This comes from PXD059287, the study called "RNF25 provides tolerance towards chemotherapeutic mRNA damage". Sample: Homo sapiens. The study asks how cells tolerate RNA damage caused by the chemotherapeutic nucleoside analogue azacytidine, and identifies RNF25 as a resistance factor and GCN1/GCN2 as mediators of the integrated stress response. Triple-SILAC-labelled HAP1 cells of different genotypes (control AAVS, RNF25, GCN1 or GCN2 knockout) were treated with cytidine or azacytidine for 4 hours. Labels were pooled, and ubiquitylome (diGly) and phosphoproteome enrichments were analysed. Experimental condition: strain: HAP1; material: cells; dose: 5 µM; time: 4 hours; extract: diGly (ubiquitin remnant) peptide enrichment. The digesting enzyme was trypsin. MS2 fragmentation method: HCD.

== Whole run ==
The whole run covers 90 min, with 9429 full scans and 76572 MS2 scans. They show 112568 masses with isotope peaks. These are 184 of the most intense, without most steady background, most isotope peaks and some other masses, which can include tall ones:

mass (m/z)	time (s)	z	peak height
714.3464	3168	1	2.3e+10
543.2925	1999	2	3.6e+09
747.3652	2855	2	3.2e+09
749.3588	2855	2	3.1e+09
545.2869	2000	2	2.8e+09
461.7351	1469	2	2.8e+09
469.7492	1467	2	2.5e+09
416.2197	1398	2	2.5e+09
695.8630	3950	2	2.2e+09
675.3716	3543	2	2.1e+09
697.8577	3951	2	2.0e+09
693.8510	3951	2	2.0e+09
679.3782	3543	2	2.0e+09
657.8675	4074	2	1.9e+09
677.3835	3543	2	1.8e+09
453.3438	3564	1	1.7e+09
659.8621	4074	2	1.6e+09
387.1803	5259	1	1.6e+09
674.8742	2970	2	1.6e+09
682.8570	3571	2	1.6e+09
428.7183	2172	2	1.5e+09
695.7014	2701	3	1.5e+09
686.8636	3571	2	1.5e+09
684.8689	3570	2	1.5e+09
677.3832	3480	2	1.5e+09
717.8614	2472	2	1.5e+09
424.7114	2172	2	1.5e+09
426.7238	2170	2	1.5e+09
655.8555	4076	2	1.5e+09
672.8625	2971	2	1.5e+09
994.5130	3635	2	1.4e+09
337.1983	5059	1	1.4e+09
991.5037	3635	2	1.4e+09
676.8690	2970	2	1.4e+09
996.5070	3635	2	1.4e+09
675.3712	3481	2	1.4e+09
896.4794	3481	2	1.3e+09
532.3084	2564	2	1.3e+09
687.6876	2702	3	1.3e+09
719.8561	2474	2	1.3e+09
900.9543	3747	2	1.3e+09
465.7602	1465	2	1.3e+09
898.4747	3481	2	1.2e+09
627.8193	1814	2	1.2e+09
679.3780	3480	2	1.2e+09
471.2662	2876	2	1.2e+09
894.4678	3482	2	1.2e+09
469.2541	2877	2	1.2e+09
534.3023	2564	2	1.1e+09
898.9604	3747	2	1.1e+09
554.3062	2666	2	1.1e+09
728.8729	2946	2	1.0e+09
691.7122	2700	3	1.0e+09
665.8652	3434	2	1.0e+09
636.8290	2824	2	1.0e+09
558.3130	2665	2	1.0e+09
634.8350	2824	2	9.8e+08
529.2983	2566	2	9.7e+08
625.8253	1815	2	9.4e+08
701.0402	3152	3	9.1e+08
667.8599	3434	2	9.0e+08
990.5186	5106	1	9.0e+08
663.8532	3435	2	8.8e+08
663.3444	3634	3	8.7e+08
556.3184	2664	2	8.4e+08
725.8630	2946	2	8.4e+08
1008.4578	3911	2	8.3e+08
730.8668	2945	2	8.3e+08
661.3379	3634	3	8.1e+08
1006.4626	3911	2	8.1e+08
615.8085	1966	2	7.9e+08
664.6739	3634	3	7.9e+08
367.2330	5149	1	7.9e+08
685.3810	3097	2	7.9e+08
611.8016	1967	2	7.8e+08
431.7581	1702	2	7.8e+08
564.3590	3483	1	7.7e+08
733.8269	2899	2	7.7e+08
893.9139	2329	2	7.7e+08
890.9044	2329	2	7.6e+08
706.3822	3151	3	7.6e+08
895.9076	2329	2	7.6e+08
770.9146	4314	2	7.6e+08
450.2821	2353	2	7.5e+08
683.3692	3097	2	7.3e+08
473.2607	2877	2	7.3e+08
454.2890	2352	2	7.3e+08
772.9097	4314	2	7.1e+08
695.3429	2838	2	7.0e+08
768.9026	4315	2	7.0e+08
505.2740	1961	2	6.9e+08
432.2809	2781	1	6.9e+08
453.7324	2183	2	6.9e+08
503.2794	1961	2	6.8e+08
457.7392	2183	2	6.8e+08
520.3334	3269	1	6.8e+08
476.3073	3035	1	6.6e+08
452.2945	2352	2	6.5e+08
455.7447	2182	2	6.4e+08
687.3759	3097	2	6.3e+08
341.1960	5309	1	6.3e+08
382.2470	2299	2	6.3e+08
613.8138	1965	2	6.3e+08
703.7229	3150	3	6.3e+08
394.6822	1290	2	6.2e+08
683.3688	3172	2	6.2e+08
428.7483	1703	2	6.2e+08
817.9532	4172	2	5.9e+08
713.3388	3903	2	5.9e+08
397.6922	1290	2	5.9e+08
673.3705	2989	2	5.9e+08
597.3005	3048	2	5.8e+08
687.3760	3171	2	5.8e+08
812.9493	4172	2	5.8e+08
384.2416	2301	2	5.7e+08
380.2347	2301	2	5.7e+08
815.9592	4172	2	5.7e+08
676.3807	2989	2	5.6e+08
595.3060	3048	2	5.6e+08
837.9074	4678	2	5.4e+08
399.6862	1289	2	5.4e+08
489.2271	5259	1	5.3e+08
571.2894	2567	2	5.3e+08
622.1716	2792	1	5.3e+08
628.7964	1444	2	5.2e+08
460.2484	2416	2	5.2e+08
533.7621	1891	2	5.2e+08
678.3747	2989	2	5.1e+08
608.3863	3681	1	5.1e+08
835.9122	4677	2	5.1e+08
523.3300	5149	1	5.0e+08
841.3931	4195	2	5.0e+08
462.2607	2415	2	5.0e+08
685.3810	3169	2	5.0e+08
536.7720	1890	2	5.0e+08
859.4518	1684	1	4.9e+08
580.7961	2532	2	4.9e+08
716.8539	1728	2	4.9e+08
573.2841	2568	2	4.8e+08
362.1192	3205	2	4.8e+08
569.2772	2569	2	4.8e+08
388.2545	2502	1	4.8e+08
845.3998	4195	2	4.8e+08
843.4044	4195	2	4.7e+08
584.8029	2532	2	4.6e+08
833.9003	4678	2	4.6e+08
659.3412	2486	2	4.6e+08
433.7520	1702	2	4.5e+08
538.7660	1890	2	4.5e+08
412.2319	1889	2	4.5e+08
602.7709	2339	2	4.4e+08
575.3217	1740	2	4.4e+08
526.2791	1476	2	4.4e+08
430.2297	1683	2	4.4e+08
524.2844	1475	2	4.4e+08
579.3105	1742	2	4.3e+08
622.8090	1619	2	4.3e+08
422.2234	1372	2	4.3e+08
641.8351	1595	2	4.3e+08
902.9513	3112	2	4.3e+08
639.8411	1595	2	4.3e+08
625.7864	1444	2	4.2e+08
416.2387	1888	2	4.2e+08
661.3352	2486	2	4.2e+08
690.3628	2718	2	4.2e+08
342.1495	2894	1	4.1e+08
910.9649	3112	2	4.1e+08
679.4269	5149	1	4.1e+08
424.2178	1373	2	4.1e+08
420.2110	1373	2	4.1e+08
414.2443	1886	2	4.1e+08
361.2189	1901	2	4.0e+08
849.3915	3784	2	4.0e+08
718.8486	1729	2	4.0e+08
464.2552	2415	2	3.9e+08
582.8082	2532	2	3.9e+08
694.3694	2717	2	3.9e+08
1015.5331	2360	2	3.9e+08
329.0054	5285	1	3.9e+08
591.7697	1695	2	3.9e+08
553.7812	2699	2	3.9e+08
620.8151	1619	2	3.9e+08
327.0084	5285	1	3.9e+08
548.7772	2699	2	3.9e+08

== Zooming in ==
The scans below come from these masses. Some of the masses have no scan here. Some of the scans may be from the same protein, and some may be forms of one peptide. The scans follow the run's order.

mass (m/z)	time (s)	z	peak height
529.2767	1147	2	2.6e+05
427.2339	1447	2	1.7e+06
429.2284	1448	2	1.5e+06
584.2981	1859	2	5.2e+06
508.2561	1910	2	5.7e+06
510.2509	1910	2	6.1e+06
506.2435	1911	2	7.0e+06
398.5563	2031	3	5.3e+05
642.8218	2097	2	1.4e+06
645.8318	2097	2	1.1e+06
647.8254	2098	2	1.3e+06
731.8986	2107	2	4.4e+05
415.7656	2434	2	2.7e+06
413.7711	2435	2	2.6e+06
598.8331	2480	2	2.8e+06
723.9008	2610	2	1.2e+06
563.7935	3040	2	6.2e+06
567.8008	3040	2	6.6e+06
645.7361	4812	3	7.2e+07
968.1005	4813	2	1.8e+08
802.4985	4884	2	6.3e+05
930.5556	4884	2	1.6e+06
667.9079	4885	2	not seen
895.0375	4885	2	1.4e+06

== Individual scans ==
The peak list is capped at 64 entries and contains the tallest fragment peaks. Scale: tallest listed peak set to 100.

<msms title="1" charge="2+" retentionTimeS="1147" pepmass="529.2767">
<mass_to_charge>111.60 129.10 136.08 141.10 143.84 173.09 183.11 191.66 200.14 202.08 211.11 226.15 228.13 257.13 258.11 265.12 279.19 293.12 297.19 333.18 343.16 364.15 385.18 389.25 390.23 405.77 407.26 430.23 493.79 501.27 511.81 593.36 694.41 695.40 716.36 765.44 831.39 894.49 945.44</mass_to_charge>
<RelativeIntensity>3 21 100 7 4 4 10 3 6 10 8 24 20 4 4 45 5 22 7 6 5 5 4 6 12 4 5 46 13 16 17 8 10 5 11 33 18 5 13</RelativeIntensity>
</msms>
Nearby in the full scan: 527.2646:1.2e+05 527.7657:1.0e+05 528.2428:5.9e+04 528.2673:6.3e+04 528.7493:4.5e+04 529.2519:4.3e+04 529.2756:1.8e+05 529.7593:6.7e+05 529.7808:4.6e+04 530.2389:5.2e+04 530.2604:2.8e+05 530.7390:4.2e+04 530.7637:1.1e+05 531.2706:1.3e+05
What each peak is: 136.08 immonium Y; 173.09 int(AT); 200.14 int(VQ-28); 228.13 int(VQ); 257.13 int(QQ); 265.12 a2; 279.19 y2; 293.12 b2; 364.15 b3; 389.25 y3-18; 390.23 y3-17; 407.26 y3; 593.36 y5; 694.41 y6; 765.44 y7; 894.49 y8
Rank 1: YEATSVQQK(+4.03) (prob. 99%)
Source protein: Torsin-1A-interacting protein 1 (TOR1AIP1, Q5JTV8)

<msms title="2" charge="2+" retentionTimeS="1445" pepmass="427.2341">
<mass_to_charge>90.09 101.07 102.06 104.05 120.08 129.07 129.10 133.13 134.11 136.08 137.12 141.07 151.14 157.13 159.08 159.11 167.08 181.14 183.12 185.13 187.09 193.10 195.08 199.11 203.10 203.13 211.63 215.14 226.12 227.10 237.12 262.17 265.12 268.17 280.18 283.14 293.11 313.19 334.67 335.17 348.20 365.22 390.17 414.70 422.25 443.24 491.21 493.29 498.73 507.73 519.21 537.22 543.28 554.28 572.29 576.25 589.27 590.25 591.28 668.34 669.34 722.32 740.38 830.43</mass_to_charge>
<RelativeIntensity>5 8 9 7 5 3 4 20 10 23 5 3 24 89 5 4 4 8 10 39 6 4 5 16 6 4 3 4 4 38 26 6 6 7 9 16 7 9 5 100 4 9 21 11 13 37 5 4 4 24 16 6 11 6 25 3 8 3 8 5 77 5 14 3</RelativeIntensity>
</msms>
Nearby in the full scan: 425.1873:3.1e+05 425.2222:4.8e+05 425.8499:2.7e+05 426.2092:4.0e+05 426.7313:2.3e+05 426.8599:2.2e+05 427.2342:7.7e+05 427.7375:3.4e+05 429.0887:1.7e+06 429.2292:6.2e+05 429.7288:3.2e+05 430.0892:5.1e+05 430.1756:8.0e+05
What each peak is: 102.06 immonium E; 133.13 y1-18; 134.11 y1-17; 136.08 immonium Y; 151.14 y1; 157.13 a2; 185.13 b2; 199.11 int(PE-28); 227.10 int(PE); 262.17 y2-18; 280.18 y2; 293.11 int(EY); 335.17 y5^2+; 390.17 int(PEY); 443.24 y3; 519.21 int(PEYE); 554.28 y4-18; 572.29 y4; 669.34 y5; 740.38 y6
Rank 1: LAPEYEK(+4.03) (prob. 99%)
Source protein: Protein disulfide-isomerase A4 (PDIA4, P13667)

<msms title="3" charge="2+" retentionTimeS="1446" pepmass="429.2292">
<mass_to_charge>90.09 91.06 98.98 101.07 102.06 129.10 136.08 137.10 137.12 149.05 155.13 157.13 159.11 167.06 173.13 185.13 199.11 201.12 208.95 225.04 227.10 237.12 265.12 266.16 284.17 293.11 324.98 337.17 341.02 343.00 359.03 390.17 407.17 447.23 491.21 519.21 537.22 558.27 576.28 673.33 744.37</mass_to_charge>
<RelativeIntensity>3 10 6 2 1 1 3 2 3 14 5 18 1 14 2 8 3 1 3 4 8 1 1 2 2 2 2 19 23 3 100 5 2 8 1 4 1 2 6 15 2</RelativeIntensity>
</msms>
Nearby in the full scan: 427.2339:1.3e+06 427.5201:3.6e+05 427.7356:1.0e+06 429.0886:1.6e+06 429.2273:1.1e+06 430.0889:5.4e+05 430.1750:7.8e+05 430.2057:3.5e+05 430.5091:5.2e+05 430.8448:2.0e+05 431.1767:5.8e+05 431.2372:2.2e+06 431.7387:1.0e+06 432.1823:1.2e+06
Compared with scan 2, the neutral mass is about 3.99 Da heavier. The peaks in common include that scan's b2. Shifted by that mass: scan 2's y1 to 155.13, y2 to 284.17, y3 to 447.23, y4 to 576.28, y5 to 673.33.
What each peak is: 102.06 immonium E; 136.08 immonium Y; 137.12 y1-18; 155.13 y1; 157.13 a2; 185.13 b2; 266.16 y2-18; 284.17 y2; 337.17 y5^2+; 390.17 int(PEY); 447.23 y3; 519.21 int(PEYE); 558.27 y4-18; 576.28 y4; 673.33 y5; 744.37 y6
Rank 1: LAPEYEK(+8.01) (prob. 99%)
Source protein: Protein disulfide-isomerase A4 (PDIA4, P13667)

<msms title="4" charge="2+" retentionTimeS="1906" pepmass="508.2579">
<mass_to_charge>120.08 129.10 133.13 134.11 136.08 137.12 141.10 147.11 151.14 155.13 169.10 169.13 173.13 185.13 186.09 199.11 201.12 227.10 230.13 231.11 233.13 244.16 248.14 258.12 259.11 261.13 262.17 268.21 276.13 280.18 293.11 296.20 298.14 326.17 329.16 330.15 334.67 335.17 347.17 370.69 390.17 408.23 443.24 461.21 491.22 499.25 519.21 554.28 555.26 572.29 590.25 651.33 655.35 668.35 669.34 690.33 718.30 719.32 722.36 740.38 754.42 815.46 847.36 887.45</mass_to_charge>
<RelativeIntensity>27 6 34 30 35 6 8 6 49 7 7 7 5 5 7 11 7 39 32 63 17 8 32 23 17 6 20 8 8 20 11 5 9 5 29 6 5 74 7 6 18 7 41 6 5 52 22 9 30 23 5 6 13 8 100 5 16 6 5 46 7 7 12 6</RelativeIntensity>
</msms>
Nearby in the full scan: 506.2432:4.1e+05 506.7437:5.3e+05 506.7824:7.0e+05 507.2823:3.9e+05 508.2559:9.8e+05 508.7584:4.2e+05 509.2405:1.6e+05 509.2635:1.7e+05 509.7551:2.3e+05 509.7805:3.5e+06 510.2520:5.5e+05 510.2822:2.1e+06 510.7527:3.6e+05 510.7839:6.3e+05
What each peak is: 120.08 immonium F; 133.13 y1-18; 134.11 y1-17; 136.08 immonium Y; 141.10 int(AP-28); 151.14 y1; 169.10 int(AP); 199.11 int(PE-28); 227.10 int(PE); 248.14 a2; 258.12 b2-18; 259.11 b2-17; 262.17 y2-18; 276.13 b2; 280.18 y2; 293.11 int(EY); 298.14 int(APE); 326.17 y5-18^2+; 329.16 b3-18; 335.17 y5^2+; 347.17 b3; 370.69 y6^2+; 390.17 int(PEY); 443.24 y3; 461.21 int(APEY); 499.25 prec-18^2+; 519.21 int(PEYE); 554.28 y4-18; 555.26 b5-18; 572.29 y4; 651.33 y5-18; 669.34 y5; 722.36 y6-18; 740.38 y6; 847.36 b7-18; 887.45 y7
Rank 1: QFAPEYEK(+4.03) (prob. 99%)
Source protein: Protein disulfide-isomerase A4 (PDIA4, P13667)

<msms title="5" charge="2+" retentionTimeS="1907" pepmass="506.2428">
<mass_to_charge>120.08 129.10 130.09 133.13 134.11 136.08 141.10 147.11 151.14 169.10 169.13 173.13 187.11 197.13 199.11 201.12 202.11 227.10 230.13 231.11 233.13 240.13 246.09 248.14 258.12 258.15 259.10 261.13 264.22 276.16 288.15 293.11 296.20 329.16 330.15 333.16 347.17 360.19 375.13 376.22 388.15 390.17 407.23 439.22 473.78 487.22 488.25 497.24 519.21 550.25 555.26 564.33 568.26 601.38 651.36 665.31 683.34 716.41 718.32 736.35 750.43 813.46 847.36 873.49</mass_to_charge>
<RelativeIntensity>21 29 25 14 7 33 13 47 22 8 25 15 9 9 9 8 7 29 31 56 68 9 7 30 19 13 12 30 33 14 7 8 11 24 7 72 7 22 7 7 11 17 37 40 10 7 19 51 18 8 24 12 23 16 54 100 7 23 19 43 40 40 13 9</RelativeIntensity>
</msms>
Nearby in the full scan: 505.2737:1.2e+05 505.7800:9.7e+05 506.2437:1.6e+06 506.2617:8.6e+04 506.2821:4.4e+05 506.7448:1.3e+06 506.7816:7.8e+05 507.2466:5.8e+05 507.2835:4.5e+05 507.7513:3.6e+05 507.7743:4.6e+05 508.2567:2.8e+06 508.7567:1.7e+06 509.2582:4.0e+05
Compared with scan 4, this peptide measures about 4.03 Da lighter. Shared peaks include that scan's b3. Moved by the same mass, divided by the ion's charge: that scan's y1 to 147.11, y3 to 439.22, y4 to 568.26, y5 to 665.31, y5^2+ to 333.16.
What each peak is: 120.08 immonium F; 129.10 y1-18; 130.09 y1-17; 136.08 immonium Y; 141.10 int(AP-28); 147.11 y1; 169.10 int(AP); 199.11 int(PE-28); 227.10 int(PE); 248.14 a2; 258.12 b2-18; 258.15 y2-18; 259.10 b2-17; 293.11 int(EY); 329.16 b3-18; 330.15 b3-17; 333.16 y5^2+; 347.17 b3; 390.17 int(PEY); 439.22 y3; 497.24 prec-18^2+; 519.21 int(PEYE); 550.25 y4-18; 555.26 b5-18; 568.26 y4; 665.31 y5; 718.32 b6-18; 736.35 y6; 847.36 b7-18
Rank 1: QFAPEYEK (prob. 99%)
Source protein: Protein disulfide-isomerase A4 (PDIA4, P13667)

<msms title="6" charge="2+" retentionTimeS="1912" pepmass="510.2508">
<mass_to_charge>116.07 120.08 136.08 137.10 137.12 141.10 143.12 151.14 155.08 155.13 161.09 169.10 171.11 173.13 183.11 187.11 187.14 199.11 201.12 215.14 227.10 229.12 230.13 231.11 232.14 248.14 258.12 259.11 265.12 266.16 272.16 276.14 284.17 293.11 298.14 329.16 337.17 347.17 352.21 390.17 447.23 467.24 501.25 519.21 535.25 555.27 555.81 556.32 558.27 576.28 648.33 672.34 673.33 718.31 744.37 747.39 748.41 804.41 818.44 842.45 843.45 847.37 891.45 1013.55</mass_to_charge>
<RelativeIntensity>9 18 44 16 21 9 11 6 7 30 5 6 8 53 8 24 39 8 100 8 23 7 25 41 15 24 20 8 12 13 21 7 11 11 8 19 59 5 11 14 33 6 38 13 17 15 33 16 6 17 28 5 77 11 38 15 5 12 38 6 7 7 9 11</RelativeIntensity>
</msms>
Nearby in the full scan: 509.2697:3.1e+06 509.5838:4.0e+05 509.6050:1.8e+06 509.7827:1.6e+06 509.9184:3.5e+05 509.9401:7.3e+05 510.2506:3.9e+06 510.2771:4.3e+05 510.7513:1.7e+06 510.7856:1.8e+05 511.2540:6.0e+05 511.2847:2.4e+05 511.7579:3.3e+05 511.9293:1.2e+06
Compared with scan 5, this peptide measures about 8.02 Da heavier. The peaks in common include that scan's b3. Shifted by that mass, divided by the ion's charge: scan 5's y1 to 155.13, y3 to 447.23, y4 to 576.28, y5 to 673.33, y5^2+ to 337.17.
What each peak is: 120.08 immonium F; 136.08 immonium Y; 137.12 y1-18; 141.10 int(AP-28); 155.13 y1; 169.10 int(AP); 199.11 int(PE-28); 227.10 int(PE); 248.14 a2; 258.12 b2-18; 259.11 b2-17; 265.12 int(EY-28); 266.16 y2-18; 276.14 b2; 284.17 y2; 293.11 int(EY); 298.14 int(APE); 329.16 b3-18; 337.17 y5^2+; 347.17 b3; 390.17 int(PEY); 447.23 y3; 501.25 prec-18^2+; 519.21 int(PEYE); 558.27 y4-18; 576.28 y4; 673.33 y5; 744.37 y6; 847.37 b7-18
Rank 1: QFAPEYEK(+8.01) (prob. 99%)
Source protein: Protein disulfide-isomerase A4 (PDIA4, P13667)

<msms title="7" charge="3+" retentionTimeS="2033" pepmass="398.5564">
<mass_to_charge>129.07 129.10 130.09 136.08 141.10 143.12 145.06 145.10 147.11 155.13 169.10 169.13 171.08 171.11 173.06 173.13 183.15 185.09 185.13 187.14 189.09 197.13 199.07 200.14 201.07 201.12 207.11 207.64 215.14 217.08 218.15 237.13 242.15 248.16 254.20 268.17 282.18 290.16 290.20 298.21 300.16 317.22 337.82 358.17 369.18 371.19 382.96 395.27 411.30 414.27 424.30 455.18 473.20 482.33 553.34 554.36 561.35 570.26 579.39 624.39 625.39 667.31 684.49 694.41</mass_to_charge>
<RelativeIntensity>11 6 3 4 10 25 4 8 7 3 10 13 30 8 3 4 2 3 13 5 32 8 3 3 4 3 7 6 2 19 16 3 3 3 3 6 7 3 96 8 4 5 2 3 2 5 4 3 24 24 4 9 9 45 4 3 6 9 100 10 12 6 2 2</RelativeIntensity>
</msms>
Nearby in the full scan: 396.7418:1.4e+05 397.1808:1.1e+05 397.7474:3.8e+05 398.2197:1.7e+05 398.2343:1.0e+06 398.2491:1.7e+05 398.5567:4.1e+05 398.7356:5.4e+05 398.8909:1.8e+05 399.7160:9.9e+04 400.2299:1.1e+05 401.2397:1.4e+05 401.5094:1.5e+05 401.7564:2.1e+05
What each peak is: 129.10 y1-18; 130.09 y1-17; 147.11 y1; 171.08 b2-17^2+; 200.14 y2-18; 201.12 y2-17; 207.64 y4^2+; 218.15 y2; 317.22 y3; 358.17 b2; 414.27 y4; 455.18 b3-18; 473.20 b3; 570.26 b4; 667.31 b5
Rank 1: DK(+114.04)DPPIPVAK (prob. 99%)
Source protein: Protein disulfide-isomerase A4 (PDIA4, P13667)

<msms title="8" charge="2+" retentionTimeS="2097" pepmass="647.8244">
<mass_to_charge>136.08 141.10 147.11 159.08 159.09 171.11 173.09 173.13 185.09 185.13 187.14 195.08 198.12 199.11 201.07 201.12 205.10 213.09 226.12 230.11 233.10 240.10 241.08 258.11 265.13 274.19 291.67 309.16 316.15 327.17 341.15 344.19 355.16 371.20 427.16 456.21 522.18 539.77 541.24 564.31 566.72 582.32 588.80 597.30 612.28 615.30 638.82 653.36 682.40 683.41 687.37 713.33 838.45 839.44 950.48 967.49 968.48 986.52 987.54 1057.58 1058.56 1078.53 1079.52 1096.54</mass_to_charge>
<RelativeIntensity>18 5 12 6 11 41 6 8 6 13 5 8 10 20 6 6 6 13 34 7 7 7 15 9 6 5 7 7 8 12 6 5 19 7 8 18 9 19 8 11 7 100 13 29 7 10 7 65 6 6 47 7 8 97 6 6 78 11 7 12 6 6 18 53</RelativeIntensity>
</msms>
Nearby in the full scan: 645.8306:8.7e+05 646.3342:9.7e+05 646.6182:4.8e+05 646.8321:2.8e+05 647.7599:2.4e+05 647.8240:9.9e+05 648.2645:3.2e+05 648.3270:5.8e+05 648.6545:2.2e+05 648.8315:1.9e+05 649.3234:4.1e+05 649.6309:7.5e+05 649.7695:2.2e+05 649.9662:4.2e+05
What each peak is: 159.09 immonium W; 171.11 a2; 173.09 int(TA); 185.13 y1; 198.12 int(PQ-28); 199.11 b2; 226.12 int(PQ); 230.11 int(QT); 240.10 int(QE-18); 258.11 int(QE); 291.67 y5^2+; 309.16 b3-18; 327.17 b3; 355.16 int(PQE); 456.21 b4; 539.77 y9-18^2+; 541.24 int(PQEW); 582.32 y5; 597.30 y10^2+; 612.28 int(PQEWA); 638.82 prec-18^2+; 653.36 y6; 713.33 b6; 839.44 y7; 950.48 y8-18; 968.48 y8; 1078.53 y9-18; 1079.52 y9-17; 1096.54 y9
Rank 1: TPQEWAPQTAR(+10.01) (prob. 99%)
Source protein: Torsin-1A-interacting protein 1 (TOR1AIP1, Q5JTV8)

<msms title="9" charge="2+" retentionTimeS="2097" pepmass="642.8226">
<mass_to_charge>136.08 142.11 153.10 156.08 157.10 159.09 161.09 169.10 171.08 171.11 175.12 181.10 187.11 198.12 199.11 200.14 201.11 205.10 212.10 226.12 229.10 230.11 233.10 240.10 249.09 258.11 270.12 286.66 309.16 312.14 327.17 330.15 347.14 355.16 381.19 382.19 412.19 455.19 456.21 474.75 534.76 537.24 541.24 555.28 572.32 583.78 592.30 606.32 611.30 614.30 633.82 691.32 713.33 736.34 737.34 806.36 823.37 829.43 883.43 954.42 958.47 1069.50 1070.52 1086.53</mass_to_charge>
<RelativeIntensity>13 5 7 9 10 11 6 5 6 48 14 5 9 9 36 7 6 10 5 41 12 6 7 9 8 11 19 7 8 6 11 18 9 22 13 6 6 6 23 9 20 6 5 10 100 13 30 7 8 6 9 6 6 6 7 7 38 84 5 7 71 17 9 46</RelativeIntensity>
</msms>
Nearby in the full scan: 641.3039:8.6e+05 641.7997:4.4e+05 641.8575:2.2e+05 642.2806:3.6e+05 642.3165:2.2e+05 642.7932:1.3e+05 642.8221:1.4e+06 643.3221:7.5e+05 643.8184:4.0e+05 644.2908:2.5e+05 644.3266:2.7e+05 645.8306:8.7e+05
Compared with scan 8, this peptide measures about 10.00 Da lighter. Recurring here: that scan's b2, b3 and b4. Moved by the same mass, divided by the ion's charge: that scan's y1 to 175.12, y5 to 572.32, y5^2+ to 286.66, y7 to 829.43, y8 to 958.47.
What each peak is: 159.09 immonium W; 169.10 int(AP); 171.11 a2; 175.12 y1; 181.10 b2-18; 198.12 int(PQ-28); 199.11 b2; 226.12 int(PQ); 240.10 int(QE-18); 258.11 int(QE); 286.66 y5^2+; 309.16 b3-18; 327.17 b3; 355.16 int(PQE); 456.21 b4; 534.76 y9-18^2+; 541.24 int(PQEW); 572.32 y5; 583.78 y10-17^2+; 592.30 y10^2+; 633.82 prec-18^2+; 829.43 y7; 958.47 y8; 1069.50 y9-17; 1086.53 y9
Rank 1: TPQEWAPQTAR (prob. 99%)
Source protein: Torsin-1A-interacting protein 1 (TOR1AIP1, Q5JTV8)

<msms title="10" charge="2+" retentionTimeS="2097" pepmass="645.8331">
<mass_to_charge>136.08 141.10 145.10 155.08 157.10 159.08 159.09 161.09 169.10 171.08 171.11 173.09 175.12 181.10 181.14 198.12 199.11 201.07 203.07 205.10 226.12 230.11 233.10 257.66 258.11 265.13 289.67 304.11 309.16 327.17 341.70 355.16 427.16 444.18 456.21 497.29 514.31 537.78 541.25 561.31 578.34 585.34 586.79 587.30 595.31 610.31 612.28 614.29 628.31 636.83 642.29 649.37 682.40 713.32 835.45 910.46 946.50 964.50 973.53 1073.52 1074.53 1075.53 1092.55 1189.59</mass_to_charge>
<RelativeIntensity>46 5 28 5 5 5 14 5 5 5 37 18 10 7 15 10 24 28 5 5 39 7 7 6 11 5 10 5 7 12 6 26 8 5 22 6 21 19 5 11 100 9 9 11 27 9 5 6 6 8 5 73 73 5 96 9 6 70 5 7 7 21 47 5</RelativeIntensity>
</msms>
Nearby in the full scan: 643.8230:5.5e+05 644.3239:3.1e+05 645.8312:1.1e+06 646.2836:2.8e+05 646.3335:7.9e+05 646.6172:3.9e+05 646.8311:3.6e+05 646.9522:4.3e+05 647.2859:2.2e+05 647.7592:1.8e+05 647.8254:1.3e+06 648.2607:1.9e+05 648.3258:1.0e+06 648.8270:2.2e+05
Relative to scan 9, the neutral mass is about 6.02 Da heavier. The peaks in common include that scan's b2, b3 and b4. Shifted by that mass, divided by the ion's charge: that scan's y1 to 181.14, y5 to 578.34, y5^2+ to 289.67, y7 to 835.45, y8 to 964.50.
What each peak is: 141.10 int(AP-28); 145.10 int(TA-28); 155.08 int(TA-18); 159.09 immonium W; 169.10 int(AP); 171.11 a2; 173.09 int(TA); 181.10 b2-18; 181.14 y1; 198.12 int(PQ-28); 199.11 b2; 226.12 int(PQ); 230.11 int(QT); 258.11 int(QE); 289.67 y5^2+; 309.16 b3-18; 327.17 b3; 355.16 int(PQE); 456.21 b4; 537.78 y9-18^2+; 541.25 int(PQEW); 561.31 y5-17; 578.34 y5; 586.79 y10-17^2+; 587.30 y10-17^2+ isotope; 595.31 y10^2+; 612.28 int(PQEWA); 636.83 prec-18^2+; 642.29 b5; 649.37 y6; 713.32 b6; 835.45 y7; 946.50 y8-18; 964.50 y8; 1074.53 y9-18; 1075.53 y9-17; 1092.55 y9; 1189.59 y10
Rank 1: TPQEWAPQTAR(+6.02) (prob. 99%)
Source protein: Torsin-1A-interacting protein 1 (TOR1AIP1, Q5JTV8)

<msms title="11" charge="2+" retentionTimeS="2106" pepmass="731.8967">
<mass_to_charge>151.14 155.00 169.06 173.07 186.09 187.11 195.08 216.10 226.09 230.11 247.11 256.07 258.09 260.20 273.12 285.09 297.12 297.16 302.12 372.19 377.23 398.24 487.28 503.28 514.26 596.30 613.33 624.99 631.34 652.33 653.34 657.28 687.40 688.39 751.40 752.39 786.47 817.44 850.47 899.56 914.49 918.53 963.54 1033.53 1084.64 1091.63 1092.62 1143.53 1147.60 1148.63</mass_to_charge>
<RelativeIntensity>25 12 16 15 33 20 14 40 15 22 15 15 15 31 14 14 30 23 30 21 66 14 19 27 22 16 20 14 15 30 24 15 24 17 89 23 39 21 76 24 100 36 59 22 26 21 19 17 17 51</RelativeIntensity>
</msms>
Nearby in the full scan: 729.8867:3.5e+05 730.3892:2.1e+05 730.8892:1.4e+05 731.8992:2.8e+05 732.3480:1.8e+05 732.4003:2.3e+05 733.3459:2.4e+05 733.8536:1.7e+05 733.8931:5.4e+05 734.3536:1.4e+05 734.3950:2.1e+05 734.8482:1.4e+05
What each peak is: 151.14 y1; 187.11 b2; 273.12 int(SQG); 297.16 b3-18; 372.19 b4; 377.23 y3; 398.24 int(GQLV); 487.28 y4-18; 596.30 b6-17; 613.33 b6; 652.33 y5; 687.40 y6-64; 751.40 y6; 786.47 y7-64; 850.47 y7; 899.56 y8-64; 963.54 y8; 1084.64 y10-64; 1091.63 y9; 1148.63 y10
Rank 1: VSQGQLVVM(+15.99)QPEK(+4.03) (prob. 99%)
Source protein: Protein disulfide-isomerase A4 (PDIA4, P13667)

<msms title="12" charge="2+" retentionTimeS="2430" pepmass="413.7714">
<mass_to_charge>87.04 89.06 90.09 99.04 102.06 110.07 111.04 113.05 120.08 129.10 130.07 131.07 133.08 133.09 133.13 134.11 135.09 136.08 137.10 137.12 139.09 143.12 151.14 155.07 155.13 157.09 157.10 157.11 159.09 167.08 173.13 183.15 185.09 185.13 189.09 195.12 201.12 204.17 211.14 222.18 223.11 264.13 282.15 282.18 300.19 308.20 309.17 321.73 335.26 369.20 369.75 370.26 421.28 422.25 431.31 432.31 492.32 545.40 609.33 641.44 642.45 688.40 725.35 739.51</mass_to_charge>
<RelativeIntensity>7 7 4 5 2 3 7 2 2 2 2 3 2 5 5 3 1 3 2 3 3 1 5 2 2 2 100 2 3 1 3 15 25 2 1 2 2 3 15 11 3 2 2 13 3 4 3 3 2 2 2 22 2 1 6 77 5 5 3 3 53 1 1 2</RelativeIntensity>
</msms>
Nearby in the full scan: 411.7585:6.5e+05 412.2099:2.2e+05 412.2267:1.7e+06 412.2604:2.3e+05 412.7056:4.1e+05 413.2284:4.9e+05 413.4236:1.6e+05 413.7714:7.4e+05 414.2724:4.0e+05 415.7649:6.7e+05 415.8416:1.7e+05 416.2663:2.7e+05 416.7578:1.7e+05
What each peak is: 133.13 y1-18; 134.11 y1-17; 151.14 y1; 157.10 a2; 167.08 b2-18; 183.15 int(PI-28); 185.09 b2; 204.17 y2-18; 211.14 int(PI); 222.18 y2; 264.13 b3-18; 282.15 b3; 282.18 int(PLA); 308.20 int(PPI); 321.73 y6^2+; 335.26 y3; 370.26 y7^2+; 421.28 int(PIPL); 432.31 y4; 492.32 int(PIPLA); 545.40 y5; 642.45 y6; 739.51 y7
Rank 1: SPPIPLAK(+4.03) (prob. 99%)
Source protein: Protein disulfide-isomerase A4 (PDIA4, P13667)

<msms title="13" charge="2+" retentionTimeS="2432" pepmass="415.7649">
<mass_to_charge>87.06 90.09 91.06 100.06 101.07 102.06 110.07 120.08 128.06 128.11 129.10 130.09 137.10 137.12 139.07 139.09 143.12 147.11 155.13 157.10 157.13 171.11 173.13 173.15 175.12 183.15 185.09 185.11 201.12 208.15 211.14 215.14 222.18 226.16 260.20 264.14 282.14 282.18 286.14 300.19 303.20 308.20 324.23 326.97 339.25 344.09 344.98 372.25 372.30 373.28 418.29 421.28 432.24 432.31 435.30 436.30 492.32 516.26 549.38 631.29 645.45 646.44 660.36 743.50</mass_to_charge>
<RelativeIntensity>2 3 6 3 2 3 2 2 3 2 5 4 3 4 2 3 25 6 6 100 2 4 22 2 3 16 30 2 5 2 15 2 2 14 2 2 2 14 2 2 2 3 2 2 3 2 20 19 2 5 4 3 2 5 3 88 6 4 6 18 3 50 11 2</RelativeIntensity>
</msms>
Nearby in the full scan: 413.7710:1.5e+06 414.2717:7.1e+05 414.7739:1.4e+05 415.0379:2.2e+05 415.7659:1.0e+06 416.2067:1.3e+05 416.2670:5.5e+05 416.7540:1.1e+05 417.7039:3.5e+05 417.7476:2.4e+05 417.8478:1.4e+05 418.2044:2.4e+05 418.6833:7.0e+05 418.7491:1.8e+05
Against scan 12, this peptide measures about 3.99 Da heavier. Recurring here: scan 12's b2 and b3. Shifted by that mass: that scan's y1 to 155.13, y2 to 226.16, y3 to 339.25, y4 to 436.30, y5 to 549.38.
What each peak is: 137.12 y1-18; 155.13 y1; 157.10 a2; 183.15 int(PI-28); 185.09 b2; 208.15 y2-18; 211.14 int(PI); 226.16 y2; 264.14 b3-18; 282.14 b3; 282.18 int(PLA); 308.20 int(PPI); 324.23 int(IPL); 339.25 y3; 372.25 y7^2+; 418.29 y4-18; 421.28 int(PIPL); 436.30 y4; 492.32 int(PIPLA); 549.38 y5; 646.44 y6
Rank 1: SPPIPLAK(+8.01) (prob. 99%)
Source protein: Protein disulfide-isomerase A4 (PDIA4, P13667)

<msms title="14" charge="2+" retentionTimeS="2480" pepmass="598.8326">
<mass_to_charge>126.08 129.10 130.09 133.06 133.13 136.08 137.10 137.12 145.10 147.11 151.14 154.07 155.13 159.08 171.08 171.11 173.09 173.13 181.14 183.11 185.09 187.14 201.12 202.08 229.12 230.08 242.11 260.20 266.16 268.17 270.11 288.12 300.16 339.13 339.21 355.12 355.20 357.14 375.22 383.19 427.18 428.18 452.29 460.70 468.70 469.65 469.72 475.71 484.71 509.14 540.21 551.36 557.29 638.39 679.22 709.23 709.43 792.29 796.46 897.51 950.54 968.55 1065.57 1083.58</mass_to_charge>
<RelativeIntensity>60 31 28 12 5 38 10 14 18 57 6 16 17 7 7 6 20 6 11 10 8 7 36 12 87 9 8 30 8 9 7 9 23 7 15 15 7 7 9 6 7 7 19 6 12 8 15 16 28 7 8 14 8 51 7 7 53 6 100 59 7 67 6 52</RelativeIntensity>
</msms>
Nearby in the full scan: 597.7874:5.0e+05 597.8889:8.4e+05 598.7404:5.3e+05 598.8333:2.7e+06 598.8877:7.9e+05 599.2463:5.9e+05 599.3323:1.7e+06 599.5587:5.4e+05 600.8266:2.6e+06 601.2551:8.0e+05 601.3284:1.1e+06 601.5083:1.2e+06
What each peak is: 145.10 int(AT-28); 159.08 int(SA); 173.09 int(AT); 181.14 y1; 201.12 a2; 229.12 b2; 268.17 y2; 270.11 int(DAT-18); 288.12 int(DAT); 300.16 b3; 339.21 y3; 383.19 b4-18; 452.29 y4; 551.36 y5; 638.39 y6; 709.43 y7; 796.46 y8; 897.51 y9; 950.54 y10-18; 968.55 y10; 1065.57 y11-18; 1083.58 y11
Rank 1: IDATSASVLASR(+6.02) (prob. 99%)
Source protein: Protein disulfide-isomerase A4 (PDIA4, P13667)

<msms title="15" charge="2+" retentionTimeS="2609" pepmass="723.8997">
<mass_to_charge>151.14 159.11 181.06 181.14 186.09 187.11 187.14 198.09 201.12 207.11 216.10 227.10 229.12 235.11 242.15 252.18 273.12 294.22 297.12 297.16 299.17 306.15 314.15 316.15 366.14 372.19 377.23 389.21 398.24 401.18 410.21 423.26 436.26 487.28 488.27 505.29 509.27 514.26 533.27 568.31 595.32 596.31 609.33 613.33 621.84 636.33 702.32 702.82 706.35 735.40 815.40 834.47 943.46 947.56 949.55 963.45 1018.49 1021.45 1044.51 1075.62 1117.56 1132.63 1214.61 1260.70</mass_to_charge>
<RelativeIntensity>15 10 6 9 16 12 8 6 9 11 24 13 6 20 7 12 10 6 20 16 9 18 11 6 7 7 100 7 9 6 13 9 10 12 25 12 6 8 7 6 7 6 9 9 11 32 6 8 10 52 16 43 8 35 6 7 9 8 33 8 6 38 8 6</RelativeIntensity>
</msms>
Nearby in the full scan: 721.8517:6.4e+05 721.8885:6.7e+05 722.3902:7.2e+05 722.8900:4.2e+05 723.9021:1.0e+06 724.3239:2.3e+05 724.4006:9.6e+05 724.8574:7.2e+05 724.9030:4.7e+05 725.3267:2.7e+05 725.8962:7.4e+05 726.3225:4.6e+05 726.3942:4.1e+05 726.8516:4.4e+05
Compared with scan 11, this peptide measures about 15.99 Da lighter. Recurring here: that scan's b2, b4, b6, y1 and y3. Moved by the same mass: that scan's y5 to 636.33, y6 to 735.40, y7 to 834.47, y8 to 947.56, y9 to 1075.62.
What each peak is: 151.14 y1; 159.11 a2; 186.09 int(QG); 187.11 b2; 198.09 int(SQ-18); 216.10 int(SQ); 227.10 int(PE); 242.15 int(QL); 273.12 int(SQG); 297.16 b3-18; 299.17 int(GQL); 314.15 int(QGQ); 372.19 b4; 377.23 y3; 398.24 int(GQLV); 401.18 int(SQGQ); 487.28 y4-18; 488.27 y4-17; 505.29 y4; 595.32 b6-18; 596.31 b6-17; 613.33 b6; 621.84 y11-18^2+; 636.33 y5; 735.40 y6; 834.47 y7; 947.56 y8; 1075.62 y9; 1132.63 y10; 1260.70 y11
Rank 1: VSQGQLVVMQPEK(+4.03) (prob. 99%)
Source protein: Protein disulfide-isomerase A4 (PDIA4, P13667)

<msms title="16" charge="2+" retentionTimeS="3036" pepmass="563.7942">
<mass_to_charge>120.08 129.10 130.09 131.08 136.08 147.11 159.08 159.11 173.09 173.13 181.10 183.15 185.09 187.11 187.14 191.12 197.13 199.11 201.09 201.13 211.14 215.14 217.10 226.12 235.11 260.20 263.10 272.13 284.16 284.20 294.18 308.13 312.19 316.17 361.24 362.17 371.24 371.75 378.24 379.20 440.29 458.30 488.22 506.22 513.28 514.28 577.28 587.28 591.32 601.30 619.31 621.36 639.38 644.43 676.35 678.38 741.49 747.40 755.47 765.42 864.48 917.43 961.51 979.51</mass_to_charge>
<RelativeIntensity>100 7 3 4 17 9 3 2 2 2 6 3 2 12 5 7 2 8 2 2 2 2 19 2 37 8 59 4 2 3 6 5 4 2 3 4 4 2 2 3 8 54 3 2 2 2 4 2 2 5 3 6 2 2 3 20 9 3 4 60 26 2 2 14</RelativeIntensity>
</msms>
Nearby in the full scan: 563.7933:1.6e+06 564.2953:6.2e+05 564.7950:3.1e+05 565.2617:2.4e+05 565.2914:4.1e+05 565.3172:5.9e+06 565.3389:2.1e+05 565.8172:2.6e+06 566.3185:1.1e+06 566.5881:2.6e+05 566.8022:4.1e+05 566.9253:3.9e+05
What each peak is: 120.08 immonium F; 129.10 y1-18; 130.09 y1-17; 136.08 immonium Y; 147.11 y1; 159.11 int(VS-28); 181.10 int(PT-18); 187.11 int(VS); 187.14 int(TI-28); 197.13 int(TI-18); 199.11 int(PT); 215.14 int(TI); 235.11 a2; 260.20 y2; 263.10 b2; 294.18 int(PTI-18); 308.13 int(SGY); 312.19 int(PTI); 361.24 y3; 362.17 b3; 440.29 y4-18; 458.30 y4; 488.22 b5-18; 506.22 b5; 621.36 y5; 678.38 y6; 747.40 y7-18; 765.42 y7; 864.48 y8; 979.51 y9
Rank 1: FDVSGYPTIK (prob. 50%); else FDVSGYPTLK (prob. 50%)
The sequence fits with Ile and with Leu.
Source protein: Protein disulfide-isomerase A4 (PDIA4, P13667)

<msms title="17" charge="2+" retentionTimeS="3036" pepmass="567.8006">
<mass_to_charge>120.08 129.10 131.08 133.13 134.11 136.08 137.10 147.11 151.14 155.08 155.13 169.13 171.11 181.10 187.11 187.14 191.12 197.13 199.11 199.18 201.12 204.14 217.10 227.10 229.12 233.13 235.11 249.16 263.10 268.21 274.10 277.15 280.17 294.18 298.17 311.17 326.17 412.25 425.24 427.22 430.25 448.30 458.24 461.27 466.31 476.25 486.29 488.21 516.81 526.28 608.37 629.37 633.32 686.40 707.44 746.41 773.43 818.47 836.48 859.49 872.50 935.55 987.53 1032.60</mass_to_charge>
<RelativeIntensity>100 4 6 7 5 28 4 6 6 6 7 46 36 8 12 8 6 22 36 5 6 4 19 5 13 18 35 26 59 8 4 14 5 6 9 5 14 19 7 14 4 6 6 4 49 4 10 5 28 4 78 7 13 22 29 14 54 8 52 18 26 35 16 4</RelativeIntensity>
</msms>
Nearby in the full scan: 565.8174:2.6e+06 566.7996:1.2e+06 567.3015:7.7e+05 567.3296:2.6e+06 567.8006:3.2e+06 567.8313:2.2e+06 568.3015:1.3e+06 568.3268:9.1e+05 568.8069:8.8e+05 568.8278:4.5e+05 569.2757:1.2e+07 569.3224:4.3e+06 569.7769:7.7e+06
What each peak is: 120.08 immonium F; 136.08 immonium Y; 155.13 y1; 235.11 a2; 263.10 b2; 268.21 y2; 448.30 y4-18; 466.31 y4; 488.21 b5-18; 686.40 y6; 773.43 y7; 872.50 y8; 987.53 y9
Rank 1: FDVSGYPTIK(+8.01) (prob. 50%); else FDVSGYPTLK(+8.01) (prob. 50%)
The sequence fits with Ile and with Leu.
Source protein: Protein disulfide-isomerase A4 (PDIA4, P13667)

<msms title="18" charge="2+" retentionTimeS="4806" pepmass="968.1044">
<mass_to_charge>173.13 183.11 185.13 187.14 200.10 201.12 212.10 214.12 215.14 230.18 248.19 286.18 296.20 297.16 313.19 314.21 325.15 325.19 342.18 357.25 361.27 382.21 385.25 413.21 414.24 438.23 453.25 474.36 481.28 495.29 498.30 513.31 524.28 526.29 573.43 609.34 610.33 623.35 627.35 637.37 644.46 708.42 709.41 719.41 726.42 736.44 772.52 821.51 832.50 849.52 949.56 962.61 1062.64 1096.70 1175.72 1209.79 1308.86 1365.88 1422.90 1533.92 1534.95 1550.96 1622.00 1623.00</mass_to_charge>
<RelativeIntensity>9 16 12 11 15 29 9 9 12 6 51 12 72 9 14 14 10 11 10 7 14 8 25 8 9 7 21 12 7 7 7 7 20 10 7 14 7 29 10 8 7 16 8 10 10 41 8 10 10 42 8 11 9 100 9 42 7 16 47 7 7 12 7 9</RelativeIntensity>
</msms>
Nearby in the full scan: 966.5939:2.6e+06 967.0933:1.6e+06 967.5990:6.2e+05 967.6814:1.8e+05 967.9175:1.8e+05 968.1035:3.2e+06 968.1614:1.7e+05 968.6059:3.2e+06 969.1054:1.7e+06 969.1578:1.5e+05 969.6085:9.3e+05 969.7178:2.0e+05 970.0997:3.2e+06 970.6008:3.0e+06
What each peak is: 173.13 a2; 183.11 b2-18; 185.13 int(IA); 187.14 int(TI-28); 200.10 int(AQ); 201.12 b2; 212.10 int(PN); 214.12 int(GGV); 215.14 int(TI); 230.18 y2-18; 248.19 y2; 286.18 int(TIA); 296.20 b3-18; 313.19 int(IAQ); 314.21 b3; 325.19 int(LPN); 342.18 int(QGGV); 357.25 a4; 361.27 y3; 385.25 b4; 414.24 int(TIAQ); 453.25 int(PNIQ); 474.36 y4; 495.29 b5-18; 513.31 b5; 524.28 int(PNIQA); 573.43 y5; 609.34 b7-18; 610.33 b7-17; 623.35 int(PNIQAV); 627.35 b7; 644.46 y6; 726.42 b8; 772.52 y7; 1096.70 y10; 1209.79 y11; 1308.86 y12; 1365.88 y13; 1422.90 y14; 1533.92 y15-17; 1550.96 y15; 1622.00 y16; 1623.00 y16 isotope
Rank 1: VTIAQGGVLPNIQAVLLPK(+4.03) (prob. 99%)
Source protein: Histone H2A type 1-D (H2AC7, P20671) (or a close relative)

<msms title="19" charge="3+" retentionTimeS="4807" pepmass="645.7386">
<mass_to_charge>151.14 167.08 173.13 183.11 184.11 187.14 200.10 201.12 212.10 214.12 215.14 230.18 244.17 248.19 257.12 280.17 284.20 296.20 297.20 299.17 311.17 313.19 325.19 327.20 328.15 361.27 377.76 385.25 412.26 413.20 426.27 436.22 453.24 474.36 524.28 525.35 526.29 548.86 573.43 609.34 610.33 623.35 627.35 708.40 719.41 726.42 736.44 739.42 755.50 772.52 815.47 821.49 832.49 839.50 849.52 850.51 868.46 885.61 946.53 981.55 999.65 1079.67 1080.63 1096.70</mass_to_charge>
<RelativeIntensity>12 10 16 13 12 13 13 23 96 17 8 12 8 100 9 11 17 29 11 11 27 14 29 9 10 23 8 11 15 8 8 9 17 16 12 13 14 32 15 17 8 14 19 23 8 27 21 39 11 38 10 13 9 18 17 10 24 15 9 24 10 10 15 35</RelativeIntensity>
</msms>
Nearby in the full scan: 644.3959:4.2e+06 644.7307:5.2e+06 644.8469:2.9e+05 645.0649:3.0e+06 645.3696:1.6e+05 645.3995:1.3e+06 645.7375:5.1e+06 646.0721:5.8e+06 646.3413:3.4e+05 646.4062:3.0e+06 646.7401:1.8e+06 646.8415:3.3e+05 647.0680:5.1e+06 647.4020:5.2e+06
Same neutral mass as scan 18, at another charge and at about the same time. Shared peaks include that scan's b7, b8, y2, y3, y4, y5, y7 and y10.
What each peak is: 151.14 y1; 173.13 a2; 183.11 b2-18; 184.11 int(PN-28); 187.14 int(TI-28); 200.10 int(AQ); 201.12 b2; 212.10 int(PN); 214.12 int(GGV); 215.14 int(TI); 230.18 y2-18; 248.19 y2; 284.20 int(AVL); 296.20 b3-18; 299.17 int(QAV); 313.19 int(IAQ); 325.19 int(LPN); 327.20 int(GGVL); 361.27 y3; 412.26 int(IQAV); 453.24 int(PNIQ); 474.36 y4; 524.28 int(PNIQA); 548.86 y10^2+; 573.43 y5; 609.34 b7-18; 623.35 int(PNIQAV); 627.35 b7; 708.40 b8-18; 726.42 b8; 755.50 y7-17; 772.52 y7; 821.49 b9-18; 839.50 b9; 885.61 y8; 999.65 y9; 1079.67 y10-17; 1096.70 y10
Rank 1: VTIAQGGVLPNIQAVLLPK(+4.03) (prob. 99%)
Source protein: Histone H2A type 1-D (H2AC7, P20671) (or a close relative)

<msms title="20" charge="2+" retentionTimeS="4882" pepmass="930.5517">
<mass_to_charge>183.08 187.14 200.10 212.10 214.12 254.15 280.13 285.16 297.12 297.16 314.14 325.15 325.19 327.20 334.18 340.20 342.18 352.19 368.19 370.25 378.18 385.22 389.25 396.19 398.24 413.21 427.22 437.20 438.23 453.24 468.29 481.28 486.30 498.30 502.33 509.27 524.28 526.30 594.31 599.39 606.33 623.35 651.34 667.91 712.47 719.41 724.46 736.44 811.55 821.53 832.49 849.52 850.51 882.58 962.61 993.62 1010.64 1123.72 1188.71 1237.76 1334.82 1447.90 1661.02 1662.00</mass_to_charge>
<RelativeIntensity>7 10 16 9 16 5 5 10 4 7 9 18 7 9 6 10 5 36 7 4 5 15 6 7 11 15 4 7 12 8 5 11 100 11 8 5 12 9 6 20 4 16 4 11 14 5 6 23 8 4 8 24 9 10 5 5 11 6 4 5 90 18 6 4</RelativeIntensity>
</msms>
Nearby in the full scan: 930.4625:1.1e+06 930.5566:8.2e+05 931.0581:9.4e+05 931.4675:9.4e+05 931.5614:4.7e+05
What each peak is: 183.08 b2-17; 200.10 b2; 212.10 int(PN); 214.12 int(GGV); 297.12 b4-17; 314.14 b4; 325.19 int(LPN); 327.20 int(GGVL); 340.20 int(PK(+114.04)); 342.18 int(QGGV); 385.22 a5; 389.25 y2; 396.19 b5-17; 413.21 b5; 468.29 y3-18; 486.30 y3; 498.30 a6; 509.27 b6-17; 524.28 int(PNIQA); 526.30 b6; 599.39 y4; 606.33 b7-17; 623.35 b7; 667.91 y11^2+; 712.47 y5; 724.46 y12^2+; 811.55 y6; 882.58 y7; 993.62 y8-17; 1010.64 y8; 1123.72 y9; 1237.76 y10; 1334.82 y11; 1447.90 y12; 1661.02 y15
Rank 1: AQGGVLPNIQAVLLPK(+114.04)K (prob. 55%); else AQGGVLPNIQAVLLPKK(+114.04) (prob. 35%)
Positional isomers that this scan does not fully resolve.
Source protein: Histone H2A type 1-D (H2AC7, P20671) (or a close relative)

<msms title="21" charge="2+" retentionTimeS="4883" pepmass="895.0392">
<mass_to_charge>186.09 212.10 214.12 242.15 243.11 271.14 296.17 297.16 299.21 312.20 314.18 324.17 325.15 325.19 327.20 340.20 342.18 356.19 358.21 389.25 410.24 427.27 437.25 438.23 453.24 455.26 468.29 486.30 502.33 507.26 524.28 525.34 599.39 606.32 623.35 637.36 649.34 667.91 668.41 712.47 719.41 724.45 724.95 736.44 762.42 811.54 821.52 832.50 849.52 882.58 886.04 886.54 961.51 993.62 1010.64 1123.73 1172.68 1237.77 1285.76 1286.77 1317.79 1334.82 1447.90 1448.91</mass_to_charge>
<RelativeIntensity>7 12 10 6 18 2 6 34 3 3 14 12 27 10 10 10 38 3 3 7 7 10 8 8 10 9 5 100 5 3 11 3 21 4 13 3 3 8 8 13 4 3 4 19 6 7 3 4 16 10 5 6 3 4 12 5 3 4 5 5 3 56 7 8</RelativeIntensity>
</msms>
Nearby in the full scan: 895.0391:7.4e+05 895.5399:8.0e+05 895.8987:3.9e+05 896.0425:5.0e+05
What each peak is: 186.09 b2; 212.10 int(PN); 214.12 int(GGV); 242.15 int(IQ); 243.11 b3; 312.20 int(PK(+114.04)-28); 314.18 a4; 324.17 b4-18; 325.15 b4-17; 325.19 int(LPN); 327.20 int(GGVL); 340.20 int(PK(+114.04)); 342.18 b4; 356.19 int(NIQ); 389.25 y2; 427.27 a5; 437.25 b5-18; 438.23 b5-17; 455.26 b5; 468.29 y3-18; 486.30 y3; 524.28 int(PNIQA); 599.39 y4; 623.35 int(PNIQAV); 649.34 b7-17; 667.91 y11^2+; 668.41 y11^2+ isotope; 712.47 y5; 724.45 y12^2+; 724.95 y12^2+ isotope; 762.42 b8-17; 811.54 y6; 882.58 y7; 886.04 prec-18^2+; 886.54 prec-17^2+; 961.51 b10-17; 993.62 y8-17; 1010.64 y8; 1123.73 y9; 1172.68 b12-18; 1237.77 y10; 1285.76 b13-18; 1286.77 b13-18 isotope; 1317.79 y11-17; 1334.82 y11; 1447.90 y12; 1448.91 y12 isotope
Rank 1: QGGVLPNIQAVLLPK(+114.04)K (prob. 98%)
Source protein: Histone H2A type 1-D (H2AC7, P20671) (or a close relative)

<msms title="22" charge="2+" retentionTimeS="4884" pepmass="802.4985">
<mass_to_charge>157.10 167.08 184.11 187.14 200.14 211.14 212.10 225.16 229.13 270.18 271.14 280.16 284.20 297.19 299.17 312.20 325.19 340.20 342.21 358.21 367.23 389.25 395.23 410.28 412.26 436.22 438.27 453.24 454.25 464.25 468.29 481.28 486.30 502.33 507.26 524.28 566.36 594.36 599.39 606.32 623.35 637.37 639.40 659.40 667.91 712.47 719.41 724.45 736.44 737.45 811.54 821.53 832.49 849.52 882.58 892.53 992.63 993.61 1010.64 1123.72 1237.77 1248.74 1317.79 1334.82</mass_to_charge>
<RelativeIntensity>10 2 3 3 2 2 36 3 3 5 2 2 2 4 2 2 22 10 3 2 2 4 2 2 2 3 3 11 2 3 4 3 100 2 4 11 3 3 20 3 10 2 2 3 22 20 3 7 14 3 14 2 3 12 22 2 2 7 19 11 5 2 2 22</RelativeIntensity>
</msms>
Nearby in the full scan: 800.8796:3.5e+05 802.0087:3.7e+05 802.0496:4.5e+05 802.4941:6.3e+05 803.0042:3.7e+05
Compared with scan 21, the neutral mass is about 185.08 Da lighter. Recurring here: that scan's y6, y7, y8, y9, y10, y11, y11^2+ and y12^2+. Shifted by that mass: scan 21's b4 to 157.10 (b2 here), b5 to 270.18 (b3 here).
What each peak is: 157.10 b2; 184.11 int(PN-28); 211.14 int(LP); 212.10 int(PN); 270.18 b3; 284.20 int(AVL); 299.17 int(QAV); 312.20 int(PK(+114.04)-28); 325.19 int(LPN); 340.20 int(PK(+114.04)); 367.23 b4; 389.25 y2; 412.26 int(IQAV); 438.27 int(LPNI); 464.25 b5-17; 468.29 y3-18; 481.28 b5; 486.30 y3; 524.28 int(PNIQA); 594.36 b6; 599.39 y4; 623.35 int(PNIQAV); 659.40 y11-17^2+; 667.91 y11^2+; 712.47 y5; 724.45 y12^2+; 811.54 y6; 882.58 y7; 892.53 b9; 993.61 y8-17; 1010.64 y8; 1123.72 y9; 1237.77 y10; 1317.79 y11-17; 1334.82 y11
Rank 1: GVLPNIQAVLLPK(+114.04)K (prob. 95%)
Source protein: Histone H2A type 1-D (H2AC7, P20671) (or a close relative)

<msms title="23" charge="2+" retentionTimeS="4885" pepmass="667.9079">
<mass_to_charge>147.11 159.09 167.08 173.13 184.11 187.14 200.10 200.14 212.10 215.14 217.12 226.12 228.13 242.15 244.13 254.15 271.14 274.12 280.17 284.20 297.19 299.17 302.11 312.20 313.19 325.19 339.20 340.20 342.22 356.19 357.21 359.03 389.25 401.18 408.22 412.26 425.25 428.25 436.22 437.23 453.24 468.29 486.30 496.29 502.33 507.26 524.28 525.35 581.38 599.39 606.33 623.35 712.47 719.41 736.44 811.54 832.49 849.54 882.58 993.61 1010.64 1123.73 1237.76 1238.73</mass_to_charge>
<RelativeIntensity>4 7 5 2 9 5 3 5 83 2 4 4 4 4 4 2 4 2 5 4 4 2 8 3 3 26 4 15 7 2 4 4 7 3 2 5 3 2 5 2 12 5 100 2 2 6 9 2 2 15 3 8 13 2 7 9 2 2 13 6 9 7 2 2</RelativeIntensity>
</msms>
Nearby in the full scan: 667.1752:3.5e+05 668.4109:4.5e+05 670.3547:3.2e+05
Compared with scan 22, the neutral mass is about 269.18 Da lighter. Shared peaks include scan 22's y3, y4, y5, y6, y7, y8, y9 and y10. Shifted by that mass: that scan's b5 to 212.10 (b2 here), b6 to 325.19 (b3 here), b9 to 623.35 (b6 here).
What each peak is: 147.11 y1; 184.11 a2; 200.10 int(QA); 200.14 int(NI-28); 212.10 b2; 228.13 int(NI); 242.15 int(IQ); 284.20 int(AVL); 297.19 a3; 299.17 int(QAV); 312.20 int(PK(+114.04)-28); 313.19 int(IQA); 325.19 b3; 340.20 int(PK(+114.04)); 356.19 int(NIQ); 389.25 y2; 412.26 int(IQAV); 425.25 a4; 436.22 b4-17; 453.24 b4; 468.29 y3-18; 486.30 y3; 496.29 a5; 507.26 b5-17; 524.28 b5; 581.38 y4-18; 599.39 y4; 606.33 b6-17; 623.35 b6; 712.47 y5; 719.41 b7-17; 736.44 b7; 811.54 y6; 832.49 b8-17; 882.58 y7; 993.61 y8-17; 1010.64 y8; 1123.73 y9; 1237.76 y10
Rank 1: PNIQAVLLPK(+114.04)K (prob. 85%)
Source protein: Histone H2A type 1-D (H2AC7, P20671) (or a close relative)

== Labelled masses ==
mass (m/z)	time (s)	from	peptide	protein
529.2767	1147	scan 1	YEATSVQQK(+4.03)	TOR1AIP1
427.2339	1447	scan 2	LAPEYEK(+4.03)	PDIA4
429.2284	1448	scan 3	LAPEYEK(+8.01)	PDIA4
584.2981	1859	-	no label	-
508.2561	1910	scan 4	QFAPEYEK(+4.03)	PDIA4
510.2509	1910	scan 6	QFAPEYEK(+8.01)	PDIA4
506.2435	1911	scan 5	QFAPEYEK	PDIA4
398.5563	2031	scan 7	DK(+114.04)DPPIPVAK	PDIA4
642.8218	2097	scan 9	TPQEWAPQTAR	TOR1AIP1
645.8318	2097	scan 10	TPQEWAPQTAR(+6.02)	TOR1AIP1
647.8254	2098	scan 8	TPQEWAPQTAR(+10.01)	TOR1AIP1
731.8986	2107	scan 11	VSQGQLVVM(+15.99)QPEK(+4.03)	PDIA4
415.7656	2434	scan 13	SPPIPLAK(+8.01)	PDIA4
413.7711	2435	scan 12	SPPIPLAK(+4.03)	PDIA4
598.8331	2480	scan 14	IDATSASVLASR(+6.02)	PDIA4
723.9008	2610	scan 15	VSQGQLVVMQPEK(+4.03)	PDIA4
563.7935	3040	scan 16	FDVSGYPTIK (I or L uncertain)	PDIA4
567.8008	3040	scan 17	FDVSGYPTIK(+8.01) (I or L uncertain)	PDIA4
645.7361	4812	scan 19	VTIAQGGVLPNIQAVLLPK(+4.03)	H2AC7 (or a close relative)
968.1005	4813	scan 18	VTIAQGGVLPNIQAVLLPK(+4.03)	H2AC7 (or a close relative)
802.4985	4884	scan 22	GVLPNIQAVLLPK(+114.04)K	H2AC7 (or a close relative)
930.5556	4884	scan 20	AQGGVLPNIQAVLLPK(+114.04)K (site uncertain)	H2AC7 (or a close relative)
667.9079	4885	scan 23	PNIQAVLLPK(+114.04)K	H2AC7 (or a close relative)
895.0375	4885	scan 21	QGGVLPNIQAVLLPK(+114.04)K	H2AC7 (or a close relative)

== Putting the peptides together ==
- Scans 1, 8, 9 and 10: 2 peptides of Torsin-1A-interacting protein 1 (TOR1AIP1, Q5JTV8). These scans cover residues 203-211 and 286-296 of its 583 residues.
- Scans 2, 3, 4, 5, 6, 7, 11, 12, 13, 14, 15, 16 and 17: 7 peptides of Protein disulfide-isomerase A4 (PDIA4, P13667). These scans cover residues 96-103, 110-141, 212-218, 227-234 and 350-362 of its 645 residues.
- Scans 18, 19, 20, 21, 22 and 23: 5 peptides of Histone H2A type 1-D (H2AC7, P20671). These scans cover residues 101-120 of its 130 residues. Each could also come from a close relative.